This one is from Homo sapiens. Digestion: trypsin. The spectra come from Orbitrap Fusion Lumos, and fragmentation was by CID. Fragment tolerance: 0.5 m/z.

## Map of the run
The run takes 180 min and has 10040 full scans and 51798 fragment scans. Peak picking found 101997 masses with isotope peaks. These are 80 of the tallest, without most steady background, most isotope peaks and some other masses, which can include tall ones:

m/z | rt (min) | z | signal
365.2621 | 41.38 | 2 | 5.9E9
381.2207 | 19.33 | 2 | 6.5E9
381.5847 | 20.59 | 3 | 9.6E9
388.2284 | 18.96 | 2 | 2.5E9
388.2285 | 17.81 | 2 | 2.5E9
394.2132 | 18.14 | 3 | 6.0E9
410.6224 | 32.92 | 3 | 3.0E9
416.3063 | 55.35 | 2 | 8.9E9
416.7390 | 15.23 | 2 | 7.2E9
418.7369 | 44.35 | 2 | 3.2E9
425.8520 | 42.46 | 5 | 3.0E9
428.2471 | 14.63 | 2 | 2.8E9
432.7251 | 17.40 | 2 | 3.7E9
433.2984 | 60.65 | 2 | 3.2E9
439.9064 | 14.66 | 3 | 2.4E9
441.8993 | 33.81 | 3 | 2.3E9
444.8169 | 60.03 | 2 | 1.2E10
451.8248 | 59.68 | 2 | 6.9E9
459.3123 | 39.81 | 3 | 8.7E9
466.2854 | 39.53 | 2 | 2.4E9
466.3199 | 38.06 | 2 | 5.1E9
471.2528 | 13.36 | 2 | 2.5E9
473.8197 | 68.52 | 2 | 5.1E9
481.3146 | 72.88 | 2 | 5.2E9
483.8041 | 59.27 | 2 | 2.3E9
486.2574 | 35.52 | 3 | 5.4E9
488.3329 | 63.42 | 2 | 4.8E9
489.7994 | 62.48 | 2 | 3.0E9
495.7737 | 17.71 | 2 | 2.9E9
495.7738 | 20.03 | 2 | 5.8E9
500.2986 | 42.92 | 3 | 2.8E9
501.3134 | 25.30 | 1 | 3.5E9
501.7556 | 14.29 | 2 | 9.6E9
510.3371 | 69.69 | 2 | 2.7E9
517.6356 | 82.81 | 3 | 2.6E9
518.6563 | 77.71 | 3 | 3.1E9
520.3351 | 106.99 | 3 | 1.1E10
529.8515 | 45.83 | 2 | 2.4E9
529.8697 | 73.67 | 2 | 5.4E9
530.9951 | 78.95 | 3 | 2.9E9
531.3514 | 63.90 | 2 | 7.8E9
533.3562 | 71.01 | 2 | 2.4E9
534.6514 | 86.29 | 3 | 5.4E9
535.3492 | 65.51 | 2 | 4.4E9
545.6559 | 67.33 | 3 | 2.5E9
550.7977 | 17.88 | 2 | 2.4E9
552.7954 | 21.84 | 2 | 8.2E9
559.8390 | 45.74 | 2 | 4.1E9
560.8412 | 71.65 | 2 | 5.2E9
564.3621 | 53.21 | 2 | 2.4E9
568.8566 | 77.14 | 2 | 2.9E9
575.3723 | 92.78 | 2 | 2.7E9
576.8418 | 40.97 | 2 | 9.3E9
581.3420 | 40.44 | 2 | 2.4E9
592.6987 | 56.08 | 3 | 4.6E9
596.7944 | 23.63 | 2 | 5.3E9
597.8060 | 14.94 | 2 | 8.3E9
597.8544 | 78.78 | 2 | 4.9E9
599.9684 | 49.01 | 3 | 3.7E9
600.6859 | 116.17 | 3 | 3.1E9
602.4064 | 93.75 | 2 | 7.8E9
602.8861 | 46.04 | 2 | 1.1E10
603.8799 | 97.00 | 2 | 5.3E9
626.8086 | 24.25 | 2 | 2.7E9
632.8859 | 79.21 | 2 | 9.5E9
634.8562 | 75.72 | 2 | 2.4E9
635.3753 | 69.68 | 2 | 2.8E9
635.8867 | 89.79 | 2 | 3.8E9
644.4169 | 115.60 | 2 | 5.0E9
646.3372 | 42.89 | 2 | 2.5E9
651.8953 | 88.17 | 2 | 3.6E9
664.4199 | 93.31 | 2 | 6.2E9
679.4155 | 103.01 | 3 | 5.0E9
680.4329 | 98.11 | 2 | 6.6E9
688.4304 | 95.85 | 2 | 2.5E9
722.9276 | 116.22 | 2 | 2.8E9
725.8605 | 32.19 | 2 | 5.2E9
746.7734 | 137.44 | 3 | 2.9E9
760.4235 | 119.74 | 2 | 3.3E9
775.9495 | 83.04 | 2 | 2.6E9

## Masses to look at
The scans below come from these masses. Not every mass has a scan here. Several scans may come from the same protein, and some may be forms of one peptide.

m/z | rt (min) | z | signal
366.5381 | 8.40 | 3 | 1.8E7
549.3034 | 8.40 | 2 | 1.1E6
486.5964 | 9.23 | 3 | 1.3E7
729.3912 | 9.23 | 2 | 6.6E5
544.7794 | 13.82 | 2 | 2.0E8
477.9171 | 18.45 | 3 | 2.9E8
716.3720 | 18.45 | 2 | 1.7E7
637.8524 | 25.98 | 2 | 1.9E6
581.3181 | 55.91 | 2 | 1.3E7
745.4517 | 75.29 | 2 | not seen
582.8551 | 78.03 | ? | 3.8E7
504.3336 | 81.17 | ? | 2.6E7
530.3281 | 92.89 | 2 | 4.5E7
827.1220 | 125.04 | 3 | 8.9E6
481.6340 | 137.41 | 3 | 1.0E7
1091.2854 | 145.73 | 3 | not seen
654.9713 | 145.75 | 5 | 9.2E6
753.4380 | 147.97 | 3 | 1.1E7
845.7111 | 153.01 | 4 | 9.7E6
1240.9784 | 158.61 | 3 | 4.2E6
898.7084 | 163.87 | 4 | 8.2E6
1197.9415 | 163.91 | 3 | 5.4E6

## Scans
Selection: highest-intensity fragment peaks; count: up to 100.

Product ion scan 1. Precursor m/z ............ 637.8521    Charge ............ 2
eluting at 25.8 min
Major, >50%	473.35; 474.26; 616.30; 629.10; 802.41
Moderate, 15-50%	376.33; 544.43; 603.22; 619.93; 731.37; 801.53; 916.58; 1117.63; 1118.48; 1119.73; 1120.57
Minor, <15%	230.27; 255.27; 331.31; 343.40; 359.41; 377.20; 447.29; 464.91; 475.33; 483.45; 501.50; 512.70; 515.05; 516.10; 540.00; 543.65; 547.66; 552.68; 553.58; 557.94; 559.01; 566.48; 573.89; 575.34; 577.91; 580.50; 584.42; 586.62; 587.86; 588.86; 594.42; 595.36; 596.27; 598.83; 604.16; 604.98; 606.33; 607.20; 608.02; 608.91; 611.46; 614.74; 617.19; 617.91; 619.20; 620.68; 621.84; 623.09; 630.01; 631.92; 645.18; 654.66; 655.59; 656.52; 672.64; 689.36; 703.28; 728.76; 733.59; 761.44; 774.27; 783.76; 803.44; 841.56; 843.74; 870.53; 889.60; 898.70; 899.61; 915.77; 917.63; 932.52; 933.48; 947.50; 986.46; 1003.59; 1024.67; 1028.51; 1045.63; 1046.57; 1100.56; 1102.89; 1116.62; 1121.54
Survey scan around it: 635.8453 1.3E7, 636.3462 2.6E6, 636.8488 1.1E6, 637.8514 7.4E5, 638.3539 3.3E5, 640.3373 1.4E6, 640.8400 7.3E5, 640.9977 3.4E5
Best hit: [TMT6plex]-EDEQAPK[TMT6plex]
Chance of being right: 99%
From: Protein CASC3 (CASC3, O15234)
Labelled peaks: a1 = 331.31, b1 = 359.41, y1 = 376.33, y1 iso1 = 377.20, y2 = 473.35, y3 = 544.43, a3 = 575.34, b3 = 603.22, b3 iso1 = 604.16, prec-H2O++ = 629.10, y4 = 672.64, b4 = 731.37, y5 = 801.53, b5 = 802.41, b5 iso1 = 803.44, y6 = 916.58, y6 iso1 = 917.63

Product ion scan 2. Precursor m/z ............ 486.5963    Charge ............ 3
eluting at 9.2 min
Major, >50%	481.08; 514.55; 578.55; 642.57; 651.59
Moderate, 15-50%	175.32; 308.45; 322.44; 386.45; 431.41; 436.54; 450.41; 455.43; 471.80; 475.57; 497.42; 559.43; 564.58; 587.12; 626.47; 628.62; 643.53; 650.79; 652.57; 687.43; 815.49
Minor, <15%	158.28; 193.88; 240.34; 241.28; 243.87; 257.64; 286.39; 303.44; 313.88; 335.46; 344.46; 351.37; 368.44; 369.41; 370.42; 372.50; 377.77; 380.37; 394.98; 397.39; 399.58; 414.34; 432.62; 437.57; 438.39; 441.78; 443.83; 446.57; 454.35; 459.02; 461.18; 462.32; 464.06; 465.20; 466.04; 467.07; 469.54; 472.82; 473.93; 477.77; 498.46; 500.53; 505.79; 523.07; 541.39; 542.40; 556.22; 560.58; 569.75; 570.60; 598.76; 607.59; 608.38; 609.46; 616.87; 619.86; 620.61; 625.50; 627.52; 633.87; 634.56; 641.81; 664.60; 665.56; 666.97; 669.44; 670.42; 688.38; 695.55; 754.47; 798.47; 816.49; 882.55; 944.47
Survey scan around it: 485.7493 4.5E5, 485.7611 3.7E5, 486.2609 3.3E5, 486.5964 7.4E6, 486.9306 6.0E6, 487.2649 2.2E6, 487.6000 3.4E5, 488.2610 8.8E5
Best hit: [TMT6plex]-RQEQQQQQR
Chance of being right: 99%
From: Bromodomain-containing protein 4 (BRD4, O60885)
Labelled peaks: y1-NH3 = 158.28, y1 = 175.32, y2 = 303.44, b3++ = 322.44, y5++ = 344.46, b1 or b4++ = 386.45, y3-NH3 = 414.34, y3 = 431.41, b5++ = 450.41, prec-H2O+++ = 481.08, b2-NH3 = 497.42, b2-NH3 iso1 = 498.46, b6++ or b2 = 514.55, y4-NH3 = 542.40, y4 = 559.43, y4 iso1 = 560.58, b7++ = 578.55, b3-H2O = 625.50, b3-NH3 = 626.47, b3-NH3 iso1 = 627.52, b8++ = 642.57, y5 = 687.43, y5 iso1 = 688.38, y6 = 815.49, y6 iso1 = 816.49

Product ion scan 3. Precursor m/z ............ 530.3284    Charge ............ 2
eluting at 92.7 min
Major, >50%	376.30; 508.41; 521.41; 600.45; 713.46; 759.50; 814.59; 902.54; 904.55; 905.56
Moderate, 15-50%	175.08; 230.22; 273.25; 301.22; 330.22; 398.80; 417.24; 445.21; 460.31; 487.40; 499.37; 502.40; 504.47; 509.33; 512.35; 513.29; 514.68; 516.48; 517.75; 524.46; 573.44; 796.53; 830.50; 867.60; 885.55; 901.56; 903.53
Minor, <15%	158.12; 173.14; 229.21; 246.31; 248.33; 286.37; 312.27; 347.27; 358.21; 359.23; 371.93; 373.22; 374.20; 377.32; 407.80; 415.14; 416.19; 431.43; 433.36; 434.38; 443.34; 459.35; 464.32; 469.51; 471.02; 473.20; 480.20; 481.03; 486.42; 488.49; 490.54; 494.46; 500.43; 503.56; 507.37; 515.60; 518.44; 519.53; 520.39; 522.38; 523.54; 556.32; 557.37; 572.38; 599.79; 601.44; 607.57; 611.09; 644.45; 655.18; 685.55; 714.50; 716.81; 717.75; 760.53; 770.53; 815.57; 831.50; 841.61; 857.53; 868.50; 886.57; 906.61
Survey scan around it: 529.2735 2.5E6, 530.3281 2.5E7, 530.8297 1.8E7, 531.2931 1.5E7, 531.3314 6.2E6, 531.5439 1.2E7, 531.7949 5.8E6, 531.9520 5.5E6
Best hit: [TMT6plex]-AWLITAR
Chance of being right: 60%
Other possibilities: [TMT6plex]-WAILTAR - 20%
From: Integrator complex subunit 10 (INTS10, Q9NVR2), if the peptide is right
Labelled peaks under the best match: y1-NH3 = 158.12, y1 = 175.08, y2-NH3 = 229.21, y2 = 246.31, a1 = 273.25, b1 = 301.22, y3-NH3 = 330.22, y3 = 347.27, y4-NH3 = 443.34, a2 = 459.35, y4 = 460.31, b2 = 487.40, b2 iso1 = 488.49, prec-H2O++ = 521.41, a3 = 572.38, y5 = 573.44, b3 = 600.45, b3 iso1 = 601.44, a4 = 685.55, b4 = 713.46, b4 iso1 = 714.50, y6 = 759.50, y6 iso1 = 760.53, b5-H2O = 796.53, b5 = 814.59, b5 iso1 = 815.57, b6-H2O = 867.60, b6-H2O iso1 = 868.50, b6 = 885.55, b6 iso1 = 886.57

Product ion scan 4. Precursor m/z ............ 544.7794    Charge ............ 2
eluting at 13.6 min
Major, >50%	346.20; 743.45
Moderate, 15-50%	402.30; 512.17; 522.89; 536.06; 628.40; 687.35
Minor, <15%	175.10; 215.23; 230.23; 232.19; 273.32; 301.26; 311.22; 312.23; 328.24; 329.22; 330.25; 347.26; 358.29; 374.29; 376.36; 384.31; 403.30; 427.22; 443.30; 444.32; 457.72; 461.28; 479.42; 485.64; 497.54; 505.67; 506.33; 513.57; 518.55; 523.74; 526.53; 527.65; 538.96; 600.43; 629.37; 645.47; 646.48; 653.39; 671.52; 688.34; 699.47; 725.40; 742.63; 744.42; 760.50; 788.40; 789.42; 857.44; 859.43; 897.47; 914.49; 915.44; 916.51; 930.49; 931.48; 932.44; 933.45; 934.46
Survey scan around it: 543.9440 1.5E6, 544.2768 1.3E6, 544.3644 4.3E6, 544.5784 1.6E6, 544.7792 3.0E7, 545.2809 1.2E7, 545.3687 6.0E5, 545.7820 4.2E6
Best hit: [TMT6plex]-ATPEDNGR
Chance of being right: 99%
From: Intercellular adhesion molecule 1 (ICAM1, P05362)
Labelled peaks: y1 = 175.10, a1 = 273.32, b1 = 301.26, y3-NH3 = 329.22, y3 = 346.20, b2 = 402.30, b2 iso1 = 403.30, y4 = 461.28, prec-H2O++ = 536.06, a4 = 600.43, b4 = 628.40, b4 iso1 = 629.37, y6 = 687.35, y6 iso1 = 688.34, b5-H2O = 725.40, b5 = 743.45, b5 iso1 = 744.42, y7 = 788.40, y7 iso1 = 789.42, b6 = 857.44, b7 = 914.49, b7 iso1 = 915.44

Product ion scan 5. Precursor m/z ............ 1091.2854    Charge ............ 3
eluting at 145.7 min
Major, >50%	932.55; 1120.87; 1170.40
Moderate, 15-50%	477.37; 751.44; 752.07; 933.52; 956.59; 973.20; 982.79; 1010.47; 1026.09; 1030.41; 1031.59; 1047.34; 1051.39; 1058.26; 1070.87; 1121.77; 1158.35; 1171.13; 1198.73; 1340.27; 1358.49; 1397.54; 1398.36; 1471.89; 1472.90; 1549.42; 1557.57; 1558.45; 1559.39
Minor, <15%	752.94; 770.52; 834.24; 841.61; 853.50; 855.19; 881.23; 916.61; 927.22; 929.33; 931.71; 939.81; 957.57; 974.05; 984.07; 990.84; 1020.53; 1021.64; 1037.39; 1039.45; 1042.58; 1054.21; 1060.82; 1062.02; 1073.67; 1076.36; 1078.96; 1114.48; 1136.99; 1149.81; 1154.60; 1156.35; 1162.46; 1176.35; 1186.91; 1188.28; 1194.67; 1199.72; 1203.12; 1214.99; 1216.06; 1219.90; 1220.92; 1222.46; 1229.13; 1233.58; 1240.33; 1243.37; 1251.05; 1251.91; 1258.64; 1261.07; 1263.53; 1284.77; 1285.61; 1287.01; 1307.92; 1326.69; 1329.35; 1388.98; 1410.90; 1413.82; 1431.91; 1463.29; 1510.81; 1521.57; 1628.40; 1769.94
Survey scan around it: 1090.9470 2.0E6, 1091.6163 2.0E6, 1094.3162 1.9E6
Best hit: [TMT6plex]-VNLTLADLEQLAGSDLK[TMT6plex]VPNEDTK[TMT6plex] at M+1
Chance of being right: 99%
From: Nucleolar protein 8 (NOL8, Q76FK4)
Labelled peaks: y2 = 477.37, y9++ = 751.44, b5 = 770.52, b6 = 841.61, y12++ = 881.23, y13++ = 916.61, y6 = 932.55, y6 iso1 = 933.52, b7 = 956.59, b7 iso1 = 957.57, y14++ = 973.20, y15++ = 1037.39, b17++ = 1120.87, y17++ = 1158.35, b18++ = 1170.40, b9 = 1198.73, b9 iso1 = 1199.72, y19++ = 1251.05, y20++ = 1307.92, b10 = 1326.69, b21++ = 1340.27, y21++ = 1358.49, y8 or b22-H2O++ = 1388.98, y23++ = 1471.89, b12 = 1510.81, b15 = 1769.94

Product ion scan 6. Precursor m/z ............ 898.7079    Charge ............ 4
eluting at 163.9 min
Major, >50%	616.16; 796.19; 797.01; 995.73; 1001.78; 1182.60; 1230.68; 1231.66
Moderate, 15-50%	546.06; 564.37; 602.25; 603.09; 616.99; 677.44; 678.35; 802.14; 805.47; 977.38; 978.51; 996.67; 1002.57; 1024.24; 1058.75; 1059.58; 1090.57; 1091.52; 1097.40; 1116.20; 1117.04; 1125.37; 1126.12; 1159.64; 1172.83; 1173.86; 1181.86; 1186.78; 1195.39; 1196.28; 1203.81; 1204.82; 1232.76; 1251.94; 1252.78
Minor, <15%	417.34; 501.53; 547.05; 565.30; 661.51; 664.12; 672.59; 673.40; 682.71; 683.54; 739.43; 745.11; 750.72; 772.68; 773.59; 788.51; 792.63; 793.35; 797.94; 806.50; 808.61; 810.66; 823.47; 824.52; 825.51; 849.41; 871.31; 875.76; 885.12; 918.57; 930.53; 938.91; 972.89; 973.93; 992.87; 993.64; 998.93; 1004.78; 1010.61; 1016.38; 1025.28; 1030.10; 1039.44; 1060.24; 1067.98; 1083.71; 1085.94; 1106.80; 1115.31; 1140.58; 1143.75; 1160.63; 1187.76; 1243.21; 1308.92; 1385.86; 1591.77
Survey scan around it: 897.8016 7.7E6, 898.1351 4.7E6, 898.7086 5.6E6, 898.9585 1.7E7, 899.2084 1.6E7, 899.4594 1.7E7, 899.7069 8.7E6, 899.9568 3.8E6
Best hit: [TMT6plex]-AISC[Carbamidomethyl]MGQIIC[Carbamidomethyl]NLGDNLGSDLPNTLQIFLER
Chance of being right: 99%
From: Cullin-associated NEDD8-dissociated protein 1 (CAND1, Q86VP6)
Labelled peaks: y3 = 417.34, y4 = 564.37, y4 iso1 = 565.30, b4 = 661.51, y11++ = 672.59, y5 = 677.44, y13++ = 773.59, y14++ = 802.14, y6 = 805.47, y6 iso1 = 806.50, b6 = 849.41, y7 = 918.57, b15++ = 938.91, b16++ = 995.73, y18++ = 1001.78, b17++ = 1024.24, b18++ = 1067.98, b8 = 1090.57, b8 iso1 = 1091.52, y20++ = 1115.31, b19-H2O++ = 1116.20, b19++ = 1125.37, b20++ = 1181.86, y21++ = 1195.39, y10 = 1230.68, y10 iso1 = 1231.66, y22++ = 1251.94

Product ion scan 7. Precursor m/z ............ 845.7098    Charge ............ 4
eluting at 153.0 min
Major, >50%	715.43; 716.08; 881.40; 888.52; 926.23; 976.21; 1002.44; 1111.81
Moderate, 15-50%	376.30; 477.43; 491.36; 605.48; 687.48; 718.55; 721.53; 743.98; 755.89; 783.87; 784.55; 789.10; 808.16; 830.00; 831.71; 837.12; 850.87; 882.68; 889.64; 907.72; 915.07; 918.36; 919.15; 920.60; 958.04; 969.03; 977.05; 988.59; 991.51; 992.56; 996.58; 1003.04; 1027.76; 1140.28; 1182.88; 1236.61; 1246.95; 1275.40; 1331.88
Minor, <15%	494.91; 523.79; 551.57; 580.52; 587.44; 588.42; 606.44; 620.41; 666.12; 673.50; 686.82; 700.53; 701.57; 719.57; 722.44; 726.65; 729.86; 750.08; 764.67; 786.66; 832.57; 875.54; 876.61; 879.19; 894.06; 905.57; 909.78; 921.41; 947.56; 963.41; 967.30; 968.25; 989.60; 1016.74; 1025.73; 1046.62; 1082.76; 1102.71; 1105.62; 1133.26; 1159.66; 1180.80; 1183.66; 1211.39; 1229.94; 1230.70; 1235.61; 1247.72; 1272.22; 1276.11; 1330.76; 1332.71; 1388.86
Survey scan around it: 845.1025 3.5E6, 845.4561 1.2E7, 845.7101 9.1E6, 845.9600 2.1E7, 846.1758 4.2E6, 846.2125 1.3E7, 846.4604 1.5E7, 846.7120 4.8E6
Best hit: no confident match

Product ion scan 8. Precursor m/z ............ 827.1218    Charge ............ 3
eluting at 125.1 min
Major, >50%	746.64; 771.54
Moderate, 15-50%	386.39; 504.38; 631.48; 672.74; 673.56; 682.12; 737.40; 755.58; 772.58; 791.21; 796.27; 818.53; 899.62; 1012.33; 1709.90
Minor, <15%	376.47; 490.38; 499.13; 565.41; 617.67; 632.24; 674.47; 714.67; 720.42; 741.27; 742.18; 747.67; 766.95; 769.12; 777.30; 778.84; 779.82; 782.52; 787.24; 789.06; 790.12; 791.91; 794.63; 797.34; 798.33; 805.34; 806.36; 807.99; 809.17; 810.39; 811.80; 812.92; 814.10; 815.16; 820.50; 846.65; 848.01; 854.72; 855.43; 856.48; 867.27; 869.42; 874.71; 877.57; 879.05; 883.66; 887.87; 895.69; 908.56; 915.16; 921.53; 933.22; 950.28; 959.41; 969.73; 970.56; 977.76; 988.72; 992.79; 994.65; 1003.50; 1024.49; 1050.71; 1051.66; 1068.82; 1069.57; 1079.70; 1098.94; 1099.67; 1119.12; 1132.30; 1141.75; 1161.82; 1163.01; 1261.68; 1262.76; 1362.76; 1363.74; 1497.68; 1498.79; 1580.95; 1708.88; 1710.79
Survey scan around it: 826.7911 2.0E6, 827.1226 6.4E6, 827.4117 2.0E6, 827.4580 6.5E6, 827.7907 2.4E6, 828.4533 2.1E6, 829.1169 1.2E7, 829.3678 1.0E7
Best hit: [TMT6plex]-LLDGIQDNYTFAQPGIQK[TMT6plex]
Chance of being right: 99%
From: TBC1 domain family member 22B (TBC1D22B, Q9NU19)
Labelled peaks: y1 = 376.47, y5++ = 386.39, y2 = 504.38, b9++ = 631.48, b10++ = 682.12, b11-H2O++ = 746.64, b11++ = 755.58, y5 = 771.54, y5 iso1 = 772.58, b12++ = 791.21, y12++ = 806.36, b6 = 869.42, y6 = 899.62, y7 = 970.56, b16++ = 988.72, y8-H2O = 1099.67, b9 = 1261.68, b10 = 1362.76, b10 iso1 = 1363.74, b12 = 1580.95, b13 = 1708.88, b13 iso1 = 1709.90

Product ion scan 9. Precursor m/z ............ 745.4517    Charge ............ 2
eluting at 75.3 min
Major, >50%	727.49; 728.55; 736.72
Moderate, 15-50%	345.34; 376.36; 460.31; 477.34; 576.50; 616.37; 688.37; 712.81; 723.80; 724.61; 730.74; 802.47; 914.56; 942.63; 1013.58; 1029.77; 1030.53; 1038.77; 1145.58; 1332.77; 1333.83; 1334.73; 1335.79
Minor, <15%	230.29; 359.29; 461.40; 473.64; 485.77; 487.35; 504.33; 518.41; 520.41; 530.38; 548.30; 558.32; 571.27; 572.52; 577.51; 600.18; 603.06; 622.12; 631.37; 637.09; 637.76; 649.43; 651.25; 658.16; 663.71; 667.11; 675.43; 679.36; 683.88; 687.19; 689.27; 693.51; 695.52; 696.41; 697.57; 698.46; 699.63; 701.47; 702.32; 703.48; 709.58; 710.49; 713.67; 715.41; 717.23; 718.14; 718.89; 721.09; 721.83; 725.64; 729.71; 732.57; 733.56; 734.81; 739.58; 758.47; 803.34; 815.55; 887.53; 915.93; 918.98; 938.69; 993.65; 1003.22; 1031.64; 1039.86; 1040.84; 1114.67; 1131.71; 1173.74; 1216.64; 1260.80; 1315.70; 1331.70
Best hit: [TMT6plex]-SGSSPLGVVTK[TMT6plex]
Chance of being right: 99%
From: Zinc finger protein 516 (ZNF516, Q92618)
Labelled peaks: y1-NH3 = 359.29, y1 = 376.36, y2-NH3 = 460.31, y2 = 477.34, a4 = 520.41, b4-H2O = 530.38, b4 = 548.30, y3-H2O = 558.32, y3 = 576.50, y3 iso1 = 577.51, y4 = 675.43, y5 = 732.57, prec-H2O++ = 736.72, b6 = 758.47, b7 = 815.55, b8 = 914.56, y7 = 942.63, b9 = 1013.58, y8 = 1029.77, b10 = 1114.67, y10 = 1173.74

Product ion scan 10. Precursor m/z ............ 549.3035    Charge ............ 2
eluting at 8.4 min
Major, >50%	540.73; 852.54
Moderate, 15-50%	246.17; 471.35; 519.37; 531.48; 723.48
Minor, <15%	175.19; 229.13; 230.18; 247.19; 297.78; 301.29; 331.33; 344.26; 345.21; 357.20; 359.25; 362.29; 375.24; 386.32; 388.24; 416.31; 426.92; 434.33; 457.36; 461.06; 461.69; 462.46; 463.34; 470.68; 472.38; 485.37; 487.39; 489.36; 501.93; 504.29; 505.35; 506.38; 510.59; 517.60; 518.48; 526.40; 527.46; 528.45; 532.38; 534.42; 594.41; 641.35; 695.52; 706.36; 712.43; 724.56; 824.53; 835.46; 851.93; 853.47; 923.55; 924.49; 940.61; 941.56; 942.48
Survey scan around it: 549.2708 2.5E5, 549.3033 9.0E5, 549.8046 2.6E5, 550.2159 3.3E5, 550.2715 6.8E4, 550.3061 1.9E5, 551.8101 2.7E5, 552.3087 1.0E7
Best hit: [TMT6plex]-RAHEEAR
Chance of being right: 95%
From: Bromodomain-containing protein 4 (BRD4, O60885)
Labelled peaks: y1 = 175.19, y2 = 246.17, y3 = 375.24, b1 = 386.32, prec-H2O++ = 540.73, b3 = 594.41, y5 = 641.35, y6 = 712.43, b4 = 723.48, b4 iso1 = 724.56, a5 = 824.53, b5-NH3 = 835.46, b5 = 852.54, b5 iso1 = 853.47, b6 = 923.55, b6 iso1 = 924.49

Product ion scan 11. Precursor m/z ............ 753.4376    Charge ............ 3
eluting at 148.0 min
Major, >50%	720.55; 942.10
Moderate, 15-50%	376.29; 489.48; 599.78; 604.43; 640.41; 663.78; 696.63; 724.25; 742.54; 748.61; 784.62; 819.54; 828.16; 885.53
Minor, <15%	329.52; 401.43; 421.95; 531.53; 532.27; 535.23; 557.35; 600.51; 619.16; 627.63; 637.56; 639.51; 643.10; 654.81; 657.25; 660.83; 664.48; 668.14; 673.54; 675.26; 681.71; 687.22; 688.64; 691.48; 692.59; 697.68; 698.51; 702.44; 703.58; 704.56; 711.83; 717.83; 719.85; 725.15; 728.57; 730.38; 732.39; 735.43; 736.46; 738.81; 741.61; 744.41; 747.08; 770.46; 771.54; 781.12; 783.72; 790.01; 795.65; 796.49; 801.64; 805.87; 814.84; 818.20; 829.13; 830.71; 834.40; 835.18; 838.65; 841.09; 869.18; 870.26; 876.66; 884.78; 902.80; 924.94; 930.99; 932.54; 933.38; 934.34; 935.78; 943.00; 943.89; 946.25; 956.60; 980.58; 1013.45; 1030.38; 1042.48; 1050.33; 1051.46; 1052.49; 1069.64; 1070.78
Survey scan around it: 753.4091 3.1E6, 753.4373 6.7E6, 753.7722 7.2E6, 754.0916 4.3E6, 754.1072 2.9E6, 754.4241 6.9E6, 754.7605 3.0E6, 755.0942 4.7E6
Best hit: [TMT6plex]-VNLTLADLEQLAGSDLK[TMT6plex]
Chance of being right: 99%
From: Nucleolar protein 8 (NOL8, Q76FK4)
Labelled peaks: y1 = 376.29, y2 = 489.48, y3 = 604.43, b4-NH3 = 640.41, y4 = 691.48, b11++ = 720.55, a5 = 742.54, y5 = 748.61, b5 = 770.46, b5 iso1 = 771.54, b13++ = 784.62, y6 = 819.54, b14++ = 828.16, b15++ = 885.53, y7 = 932.54, b16++ = 942.10, b7 = 956.60, b8 = 1069.64, b8 iso1 = 1070.78

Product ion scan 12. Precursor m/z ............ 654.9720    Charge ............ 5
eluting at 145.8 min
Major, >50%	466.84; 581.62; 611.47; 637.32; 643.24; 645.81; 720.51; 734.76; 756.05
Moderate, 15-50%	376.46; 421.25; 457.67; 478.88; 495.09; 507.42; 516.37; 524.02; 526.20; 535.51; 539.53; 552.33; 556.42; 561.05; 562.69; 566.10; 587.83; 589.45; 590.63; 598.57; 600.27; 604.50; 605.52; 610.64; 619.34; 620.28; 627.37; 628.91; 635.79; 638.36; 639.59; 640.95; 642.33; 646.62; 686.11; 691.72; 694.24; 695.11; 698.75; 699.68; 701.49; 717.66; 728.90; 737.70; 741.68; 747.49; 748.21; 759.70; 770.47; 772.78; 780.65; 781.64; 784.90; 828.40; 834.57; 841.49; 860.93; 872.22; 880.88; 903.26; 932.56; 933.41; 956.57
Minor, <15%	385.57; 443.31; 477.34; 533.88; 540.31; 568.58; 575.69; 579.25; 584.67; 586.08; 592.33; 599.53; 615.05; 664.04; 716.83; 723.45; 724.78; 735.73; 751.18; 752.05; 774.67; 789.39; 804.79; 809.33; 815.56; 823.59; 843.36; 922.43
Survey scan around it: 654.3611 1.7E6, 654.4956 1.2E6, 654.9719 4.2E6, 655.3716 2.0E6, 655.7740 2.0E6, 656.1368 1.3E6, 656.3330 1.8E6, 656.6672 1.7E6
Compared with scan 11, this peptide measures about 1012.53 Da heavier. Shared peaks include scan 11's b5, b7 and y1.
Best hit: [TMT6plex]-VNLTLADLEQLAGSDLK[TMT6plex]VPNEDTK[TMT6plex]
Chance of being right: 99%
From: Nucleolar protein 8 (NOL8, Q76FK4)
Labelled peaks: y1 = 376.46, b2 = 443.31, y2 = 477.34, b3 = 556.42, y12+++ = 587.83, y3 = 592.33, y13+++ = 611.47, b12++ = 756.05, b5 = 770.47, y19+++ = 834.57, b6 = 841.49, y6 = 932.56, y6 iso1 = 933.41, b7 = 956.57

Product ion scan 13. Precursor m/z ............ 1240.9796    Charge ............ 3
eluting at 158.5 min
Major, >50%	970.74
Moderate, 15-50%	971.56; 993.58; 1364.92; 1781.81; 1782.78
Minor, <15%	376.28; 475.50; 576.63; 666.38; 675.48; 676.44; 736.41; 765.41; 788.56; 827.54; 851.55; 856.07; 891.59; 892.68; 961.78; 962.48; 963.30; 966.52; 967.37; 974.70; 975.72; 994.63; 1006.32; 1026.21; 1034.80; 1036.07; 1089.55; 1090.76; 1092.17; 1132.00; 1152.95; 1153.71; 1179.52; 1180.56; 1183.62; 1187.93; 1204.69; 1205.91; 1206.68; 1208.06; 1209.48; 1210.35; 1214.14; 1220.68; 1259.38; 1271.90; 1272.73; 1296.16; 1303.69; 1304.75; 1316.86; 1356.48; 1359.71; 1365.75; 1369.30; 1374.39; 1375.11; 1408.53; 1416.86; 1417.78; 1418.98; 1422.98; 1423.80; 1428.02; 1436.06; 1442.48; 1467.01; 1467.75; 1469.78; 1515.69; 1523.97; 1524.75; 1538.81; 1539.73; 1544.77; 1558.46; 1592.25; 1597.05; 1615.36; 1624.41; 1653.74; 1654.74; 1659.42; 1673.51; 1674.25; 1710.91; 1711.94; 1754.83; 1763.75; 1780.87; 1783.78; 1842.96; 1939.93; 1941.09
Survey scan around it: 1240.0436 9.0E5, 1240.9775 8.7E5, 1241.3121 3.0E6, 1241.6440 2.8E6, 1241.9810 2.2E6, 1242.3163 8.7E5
Best hit: [TMT6plex]-EGIHVLDWPFDDGAPPSNQIVDDWLSLVK[TMT6plex]
Chance of being right: 99%
From: Protein tyrosine phosphatase type IVA 1 (PTP4A1, Q93096)
Labelled peaks: y1 = 376.28, y4 = 675.48, y4 iso1 = 676.44, b5 = 765.41, y5 = 788.56, b12++ = 827.54, b14++ = 891.59, y15++ = 970.74, y6 = 974.70, y6 iso1 = 975.72, b7 = 993.58, b7 iso1 = 994.63, y17++ = 1034.80, y7 = 1089.55, y18++ = 1092.17, b19++ = 1152.95, b8 = 1179.52, b8 iso1 = 1180.56, y8 = 1204.69, b20++ = 1209.48, b21++ = 1259.38, y21++ = 1271.90, y9 = 1303.69, y9 iso1 = 1304.75, b22++ = 1316.86, y22++ = 1364.92, b23++ = 1374.39, y10 = 1416.86, y10 iso1 = 1417.78, b25++ = 1523.97, b11 = 1538.81, b11 iso1 = 1539.73, y11 = 1544.77, b12 = 1653.74, b12 iso1 = 1654.74, b28++ = 1673.51, b13 = 1710.91, b13 iso1 = 1711.94, b14 = 1781.81, b14 iso1 = 1782.78, y14 = 1842.96, y15 = 1939.93, y15 iso1 = 1941.09

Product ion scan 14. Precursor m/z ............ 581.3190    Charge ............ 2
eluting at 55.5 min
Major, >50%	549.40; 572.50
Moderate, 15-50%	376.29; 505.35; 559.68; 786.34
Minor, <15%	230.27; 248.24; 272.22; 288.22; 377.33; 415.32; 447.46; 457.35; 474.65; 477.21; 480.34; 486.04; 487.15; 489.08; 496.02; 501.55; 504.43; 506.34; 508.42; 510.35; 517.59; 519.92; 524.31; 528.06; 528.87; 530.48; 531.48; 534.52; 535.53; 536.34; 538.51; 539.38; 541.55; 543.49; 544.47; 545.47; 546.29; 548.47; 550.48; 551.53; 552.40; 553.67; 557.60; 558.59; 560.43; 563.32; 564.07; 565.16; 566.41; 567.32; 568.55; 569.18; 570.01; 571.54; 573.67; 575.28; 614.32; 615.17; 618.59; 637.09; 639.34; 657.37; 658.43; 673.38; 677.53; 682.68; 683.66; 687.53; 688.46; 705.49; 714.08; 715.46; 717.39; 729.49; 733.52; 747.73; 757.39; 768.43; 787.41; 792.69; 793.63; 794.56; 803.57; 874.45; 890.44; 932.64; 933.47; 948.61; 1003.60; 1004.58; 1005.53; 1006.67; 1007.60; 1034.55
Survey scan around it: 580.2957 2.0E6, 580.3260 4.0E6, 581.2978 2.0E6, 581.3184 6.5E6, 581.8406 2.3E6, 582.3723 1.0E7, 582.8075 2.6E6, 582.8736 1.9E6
Best hit: [TMT6plex]-QGLC[Carbamidomethyl]WLR
Chance of being right: 30%
Other possibilities: [TMT6plex]-QVC[Carbamidomethyl]WALR - 15%; [TMT6plex]-EDLTDAIR - 5%
Labelled peaks under the best match: y2 = 288.22, b2 = 415.32, y3-NH3 = 457.35, b3-H2O = 510.35, b3 = 528.06, b3 iso1 = 528.87, prec-H2O++ = 572.50, b5 = 874.45

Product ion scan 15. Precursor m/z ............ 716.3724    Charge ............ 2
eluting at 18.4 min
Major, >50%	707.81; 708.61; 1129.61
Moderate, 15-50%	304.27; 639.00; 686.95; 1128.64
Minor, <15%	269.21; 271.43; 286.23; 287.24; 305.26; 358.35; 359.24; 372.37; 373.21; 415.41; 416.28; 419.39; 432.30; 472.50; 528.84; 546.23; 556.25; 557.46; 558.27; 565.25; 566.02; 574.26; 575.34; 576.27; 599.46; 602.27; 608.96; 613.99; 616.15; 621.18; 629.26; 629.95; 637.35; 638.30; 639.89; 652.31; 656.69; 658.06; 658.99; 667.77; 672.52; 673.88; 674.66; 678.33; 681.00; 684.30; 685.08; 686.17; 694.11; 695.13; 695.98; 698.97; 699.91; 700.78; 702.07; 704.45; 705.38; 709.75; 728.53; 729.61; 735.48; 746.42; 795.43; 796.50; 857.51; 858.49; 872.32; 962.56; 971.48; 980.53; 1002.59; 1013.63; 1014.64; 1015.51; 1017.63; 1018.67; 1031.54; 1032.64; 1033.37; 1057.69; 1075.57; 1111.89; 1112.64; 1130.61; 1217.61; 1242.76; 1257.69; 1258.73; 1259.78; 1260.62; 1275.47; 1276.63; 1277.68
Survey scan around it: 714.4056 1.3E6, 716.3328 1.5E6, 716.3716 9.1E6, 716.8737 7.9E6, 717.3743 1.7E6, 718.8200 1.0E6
Best hit: [TMT6plex]-QIQEERDER
Chance of being right: 99%
From: U2 snRNP-associated SURP motif-containing protein (U2SURP, O15042)
Labelled peaks: y2-H2O = 286.23, y2 = 304.27, y3 = 419.39, y4-NH3 = 558.27, y4 = 575.34, y4 iso1 = 576.27, b3 = 599.46, y5 = 704.45, prec-H2O++ = 707.81, b4 = 728.53, b5 = 857.51, b6 = 1013.63, b7 = 1128.64, b8 = 1257.69

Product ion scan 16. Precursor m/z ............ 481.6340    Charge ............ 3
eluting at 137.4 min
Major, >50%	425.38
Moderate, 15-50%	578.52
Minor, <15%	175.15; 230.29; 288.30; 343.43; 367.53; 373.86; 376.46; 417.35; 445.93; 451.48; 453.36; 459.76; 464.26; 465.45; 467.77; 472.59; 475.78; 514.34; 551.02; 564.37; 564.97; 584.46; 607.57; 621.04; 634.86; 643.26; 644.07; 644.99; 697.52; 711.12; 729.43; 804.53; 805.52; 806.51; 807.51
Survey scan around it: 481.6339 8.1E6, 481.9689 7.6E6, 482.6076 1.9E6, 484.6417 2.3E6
Best hit: none found

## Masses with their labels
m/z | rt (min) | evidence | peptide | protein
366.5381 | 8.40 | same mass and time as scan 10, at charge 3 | [TMT6plex]-RAHEEAR | BRD4
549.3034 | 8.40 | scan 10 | [TMT6plex]-RAHEEAR | BRD4
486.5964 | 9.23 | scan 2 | [TMT6plex]-RQEQQQQQR | BRD4
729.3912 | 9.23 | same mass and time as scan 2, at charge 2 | [TMT6plex]-RQEQQQQQR | BRD4
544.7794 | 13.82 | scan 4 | [TMT6plex]-ATPEDNGR | ICAM1
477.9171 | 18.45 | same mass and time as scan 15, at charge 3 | [TMT6plex]-QIQEERDER | U2SURP
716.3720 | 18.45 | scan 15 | [TMT6plex]-QIQEERDER | U2SURP
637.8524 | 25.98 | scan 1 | [TMT6plex]-EDEQAPK[TMT6plex] | CASC3
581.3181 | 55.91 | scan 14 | [TMT6plex]-QGLC[Carbamidomethyl]WLR (only a guess) | -
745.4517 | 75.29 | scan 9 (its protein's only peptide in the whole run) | [TMT6plex]-SGSSPLGVVTK[TMT6plex] | ZNF516 (rests on one peptide)
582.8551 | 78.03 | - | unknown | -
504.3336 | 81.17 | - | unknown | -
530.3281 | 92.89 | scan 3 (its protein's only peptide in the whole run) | [TMT6plex]-AWLITAR (uncertain) | INTS10, if the peptide is right (rests on one peptide)
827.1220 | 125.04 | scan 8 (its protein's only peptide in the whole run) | [TMT6plex]-LLDGIQDNYTFAQPGIQK[TMT6plex] | TBC1D22B (rests on one peptide)
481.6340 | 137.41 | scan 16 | unknown | -
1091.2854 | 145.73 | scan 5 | [TMT6plex]-VNLTLADLEQLAGSDLK[TMT6plex]VPNEDTK[TMT6plex] at M+1 | NOL8
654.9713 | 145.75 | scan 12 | [TMT6plex]-VNLTLADLEQLAGSDLK[TMT6plex]VPNEDTK[TMT6plex] | NOL8
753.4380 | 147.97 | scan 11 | [TMT6plex]-VNLTLADLEQLAGSDLK[TMT6plex] | NOL8
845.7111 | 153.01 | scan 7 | unknown | -
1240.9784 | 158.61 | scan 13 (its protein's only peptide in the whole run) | [TMT6plex]-EGIHVLDWPFDDGAPPSNQIVDDWLSLVK[TMT6plex] | PTP4A1 (rests on one peptide)
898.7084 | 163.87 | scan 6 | [TMT6plex]-AISC[Carbamidomethyl]MGQIIC[Carbamidomethyl]NLGDNLGSDLPNTLQIFLER | CAND1
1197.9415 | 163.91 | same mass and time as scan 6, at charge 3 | [TMT6plex]-AISC[Carbamidomethyl]MGQIIC[Carbamidomethyl]NLGDNLGSDLPNTLQIFLER | CAND1

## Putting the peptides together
- Scans 2 and 10: 2 peptides of Bromodomain-containing protein 4 (BRD4, O60885). These scans cover residues 1274-1280 and 1282-1290 of its 1362 residues.
- Scans 5, 11 and 12: 2 peptides of Nucleolar protein 8 (NOL8, Q76FK4). These scans cover residues 484-507 of its 1167 residues.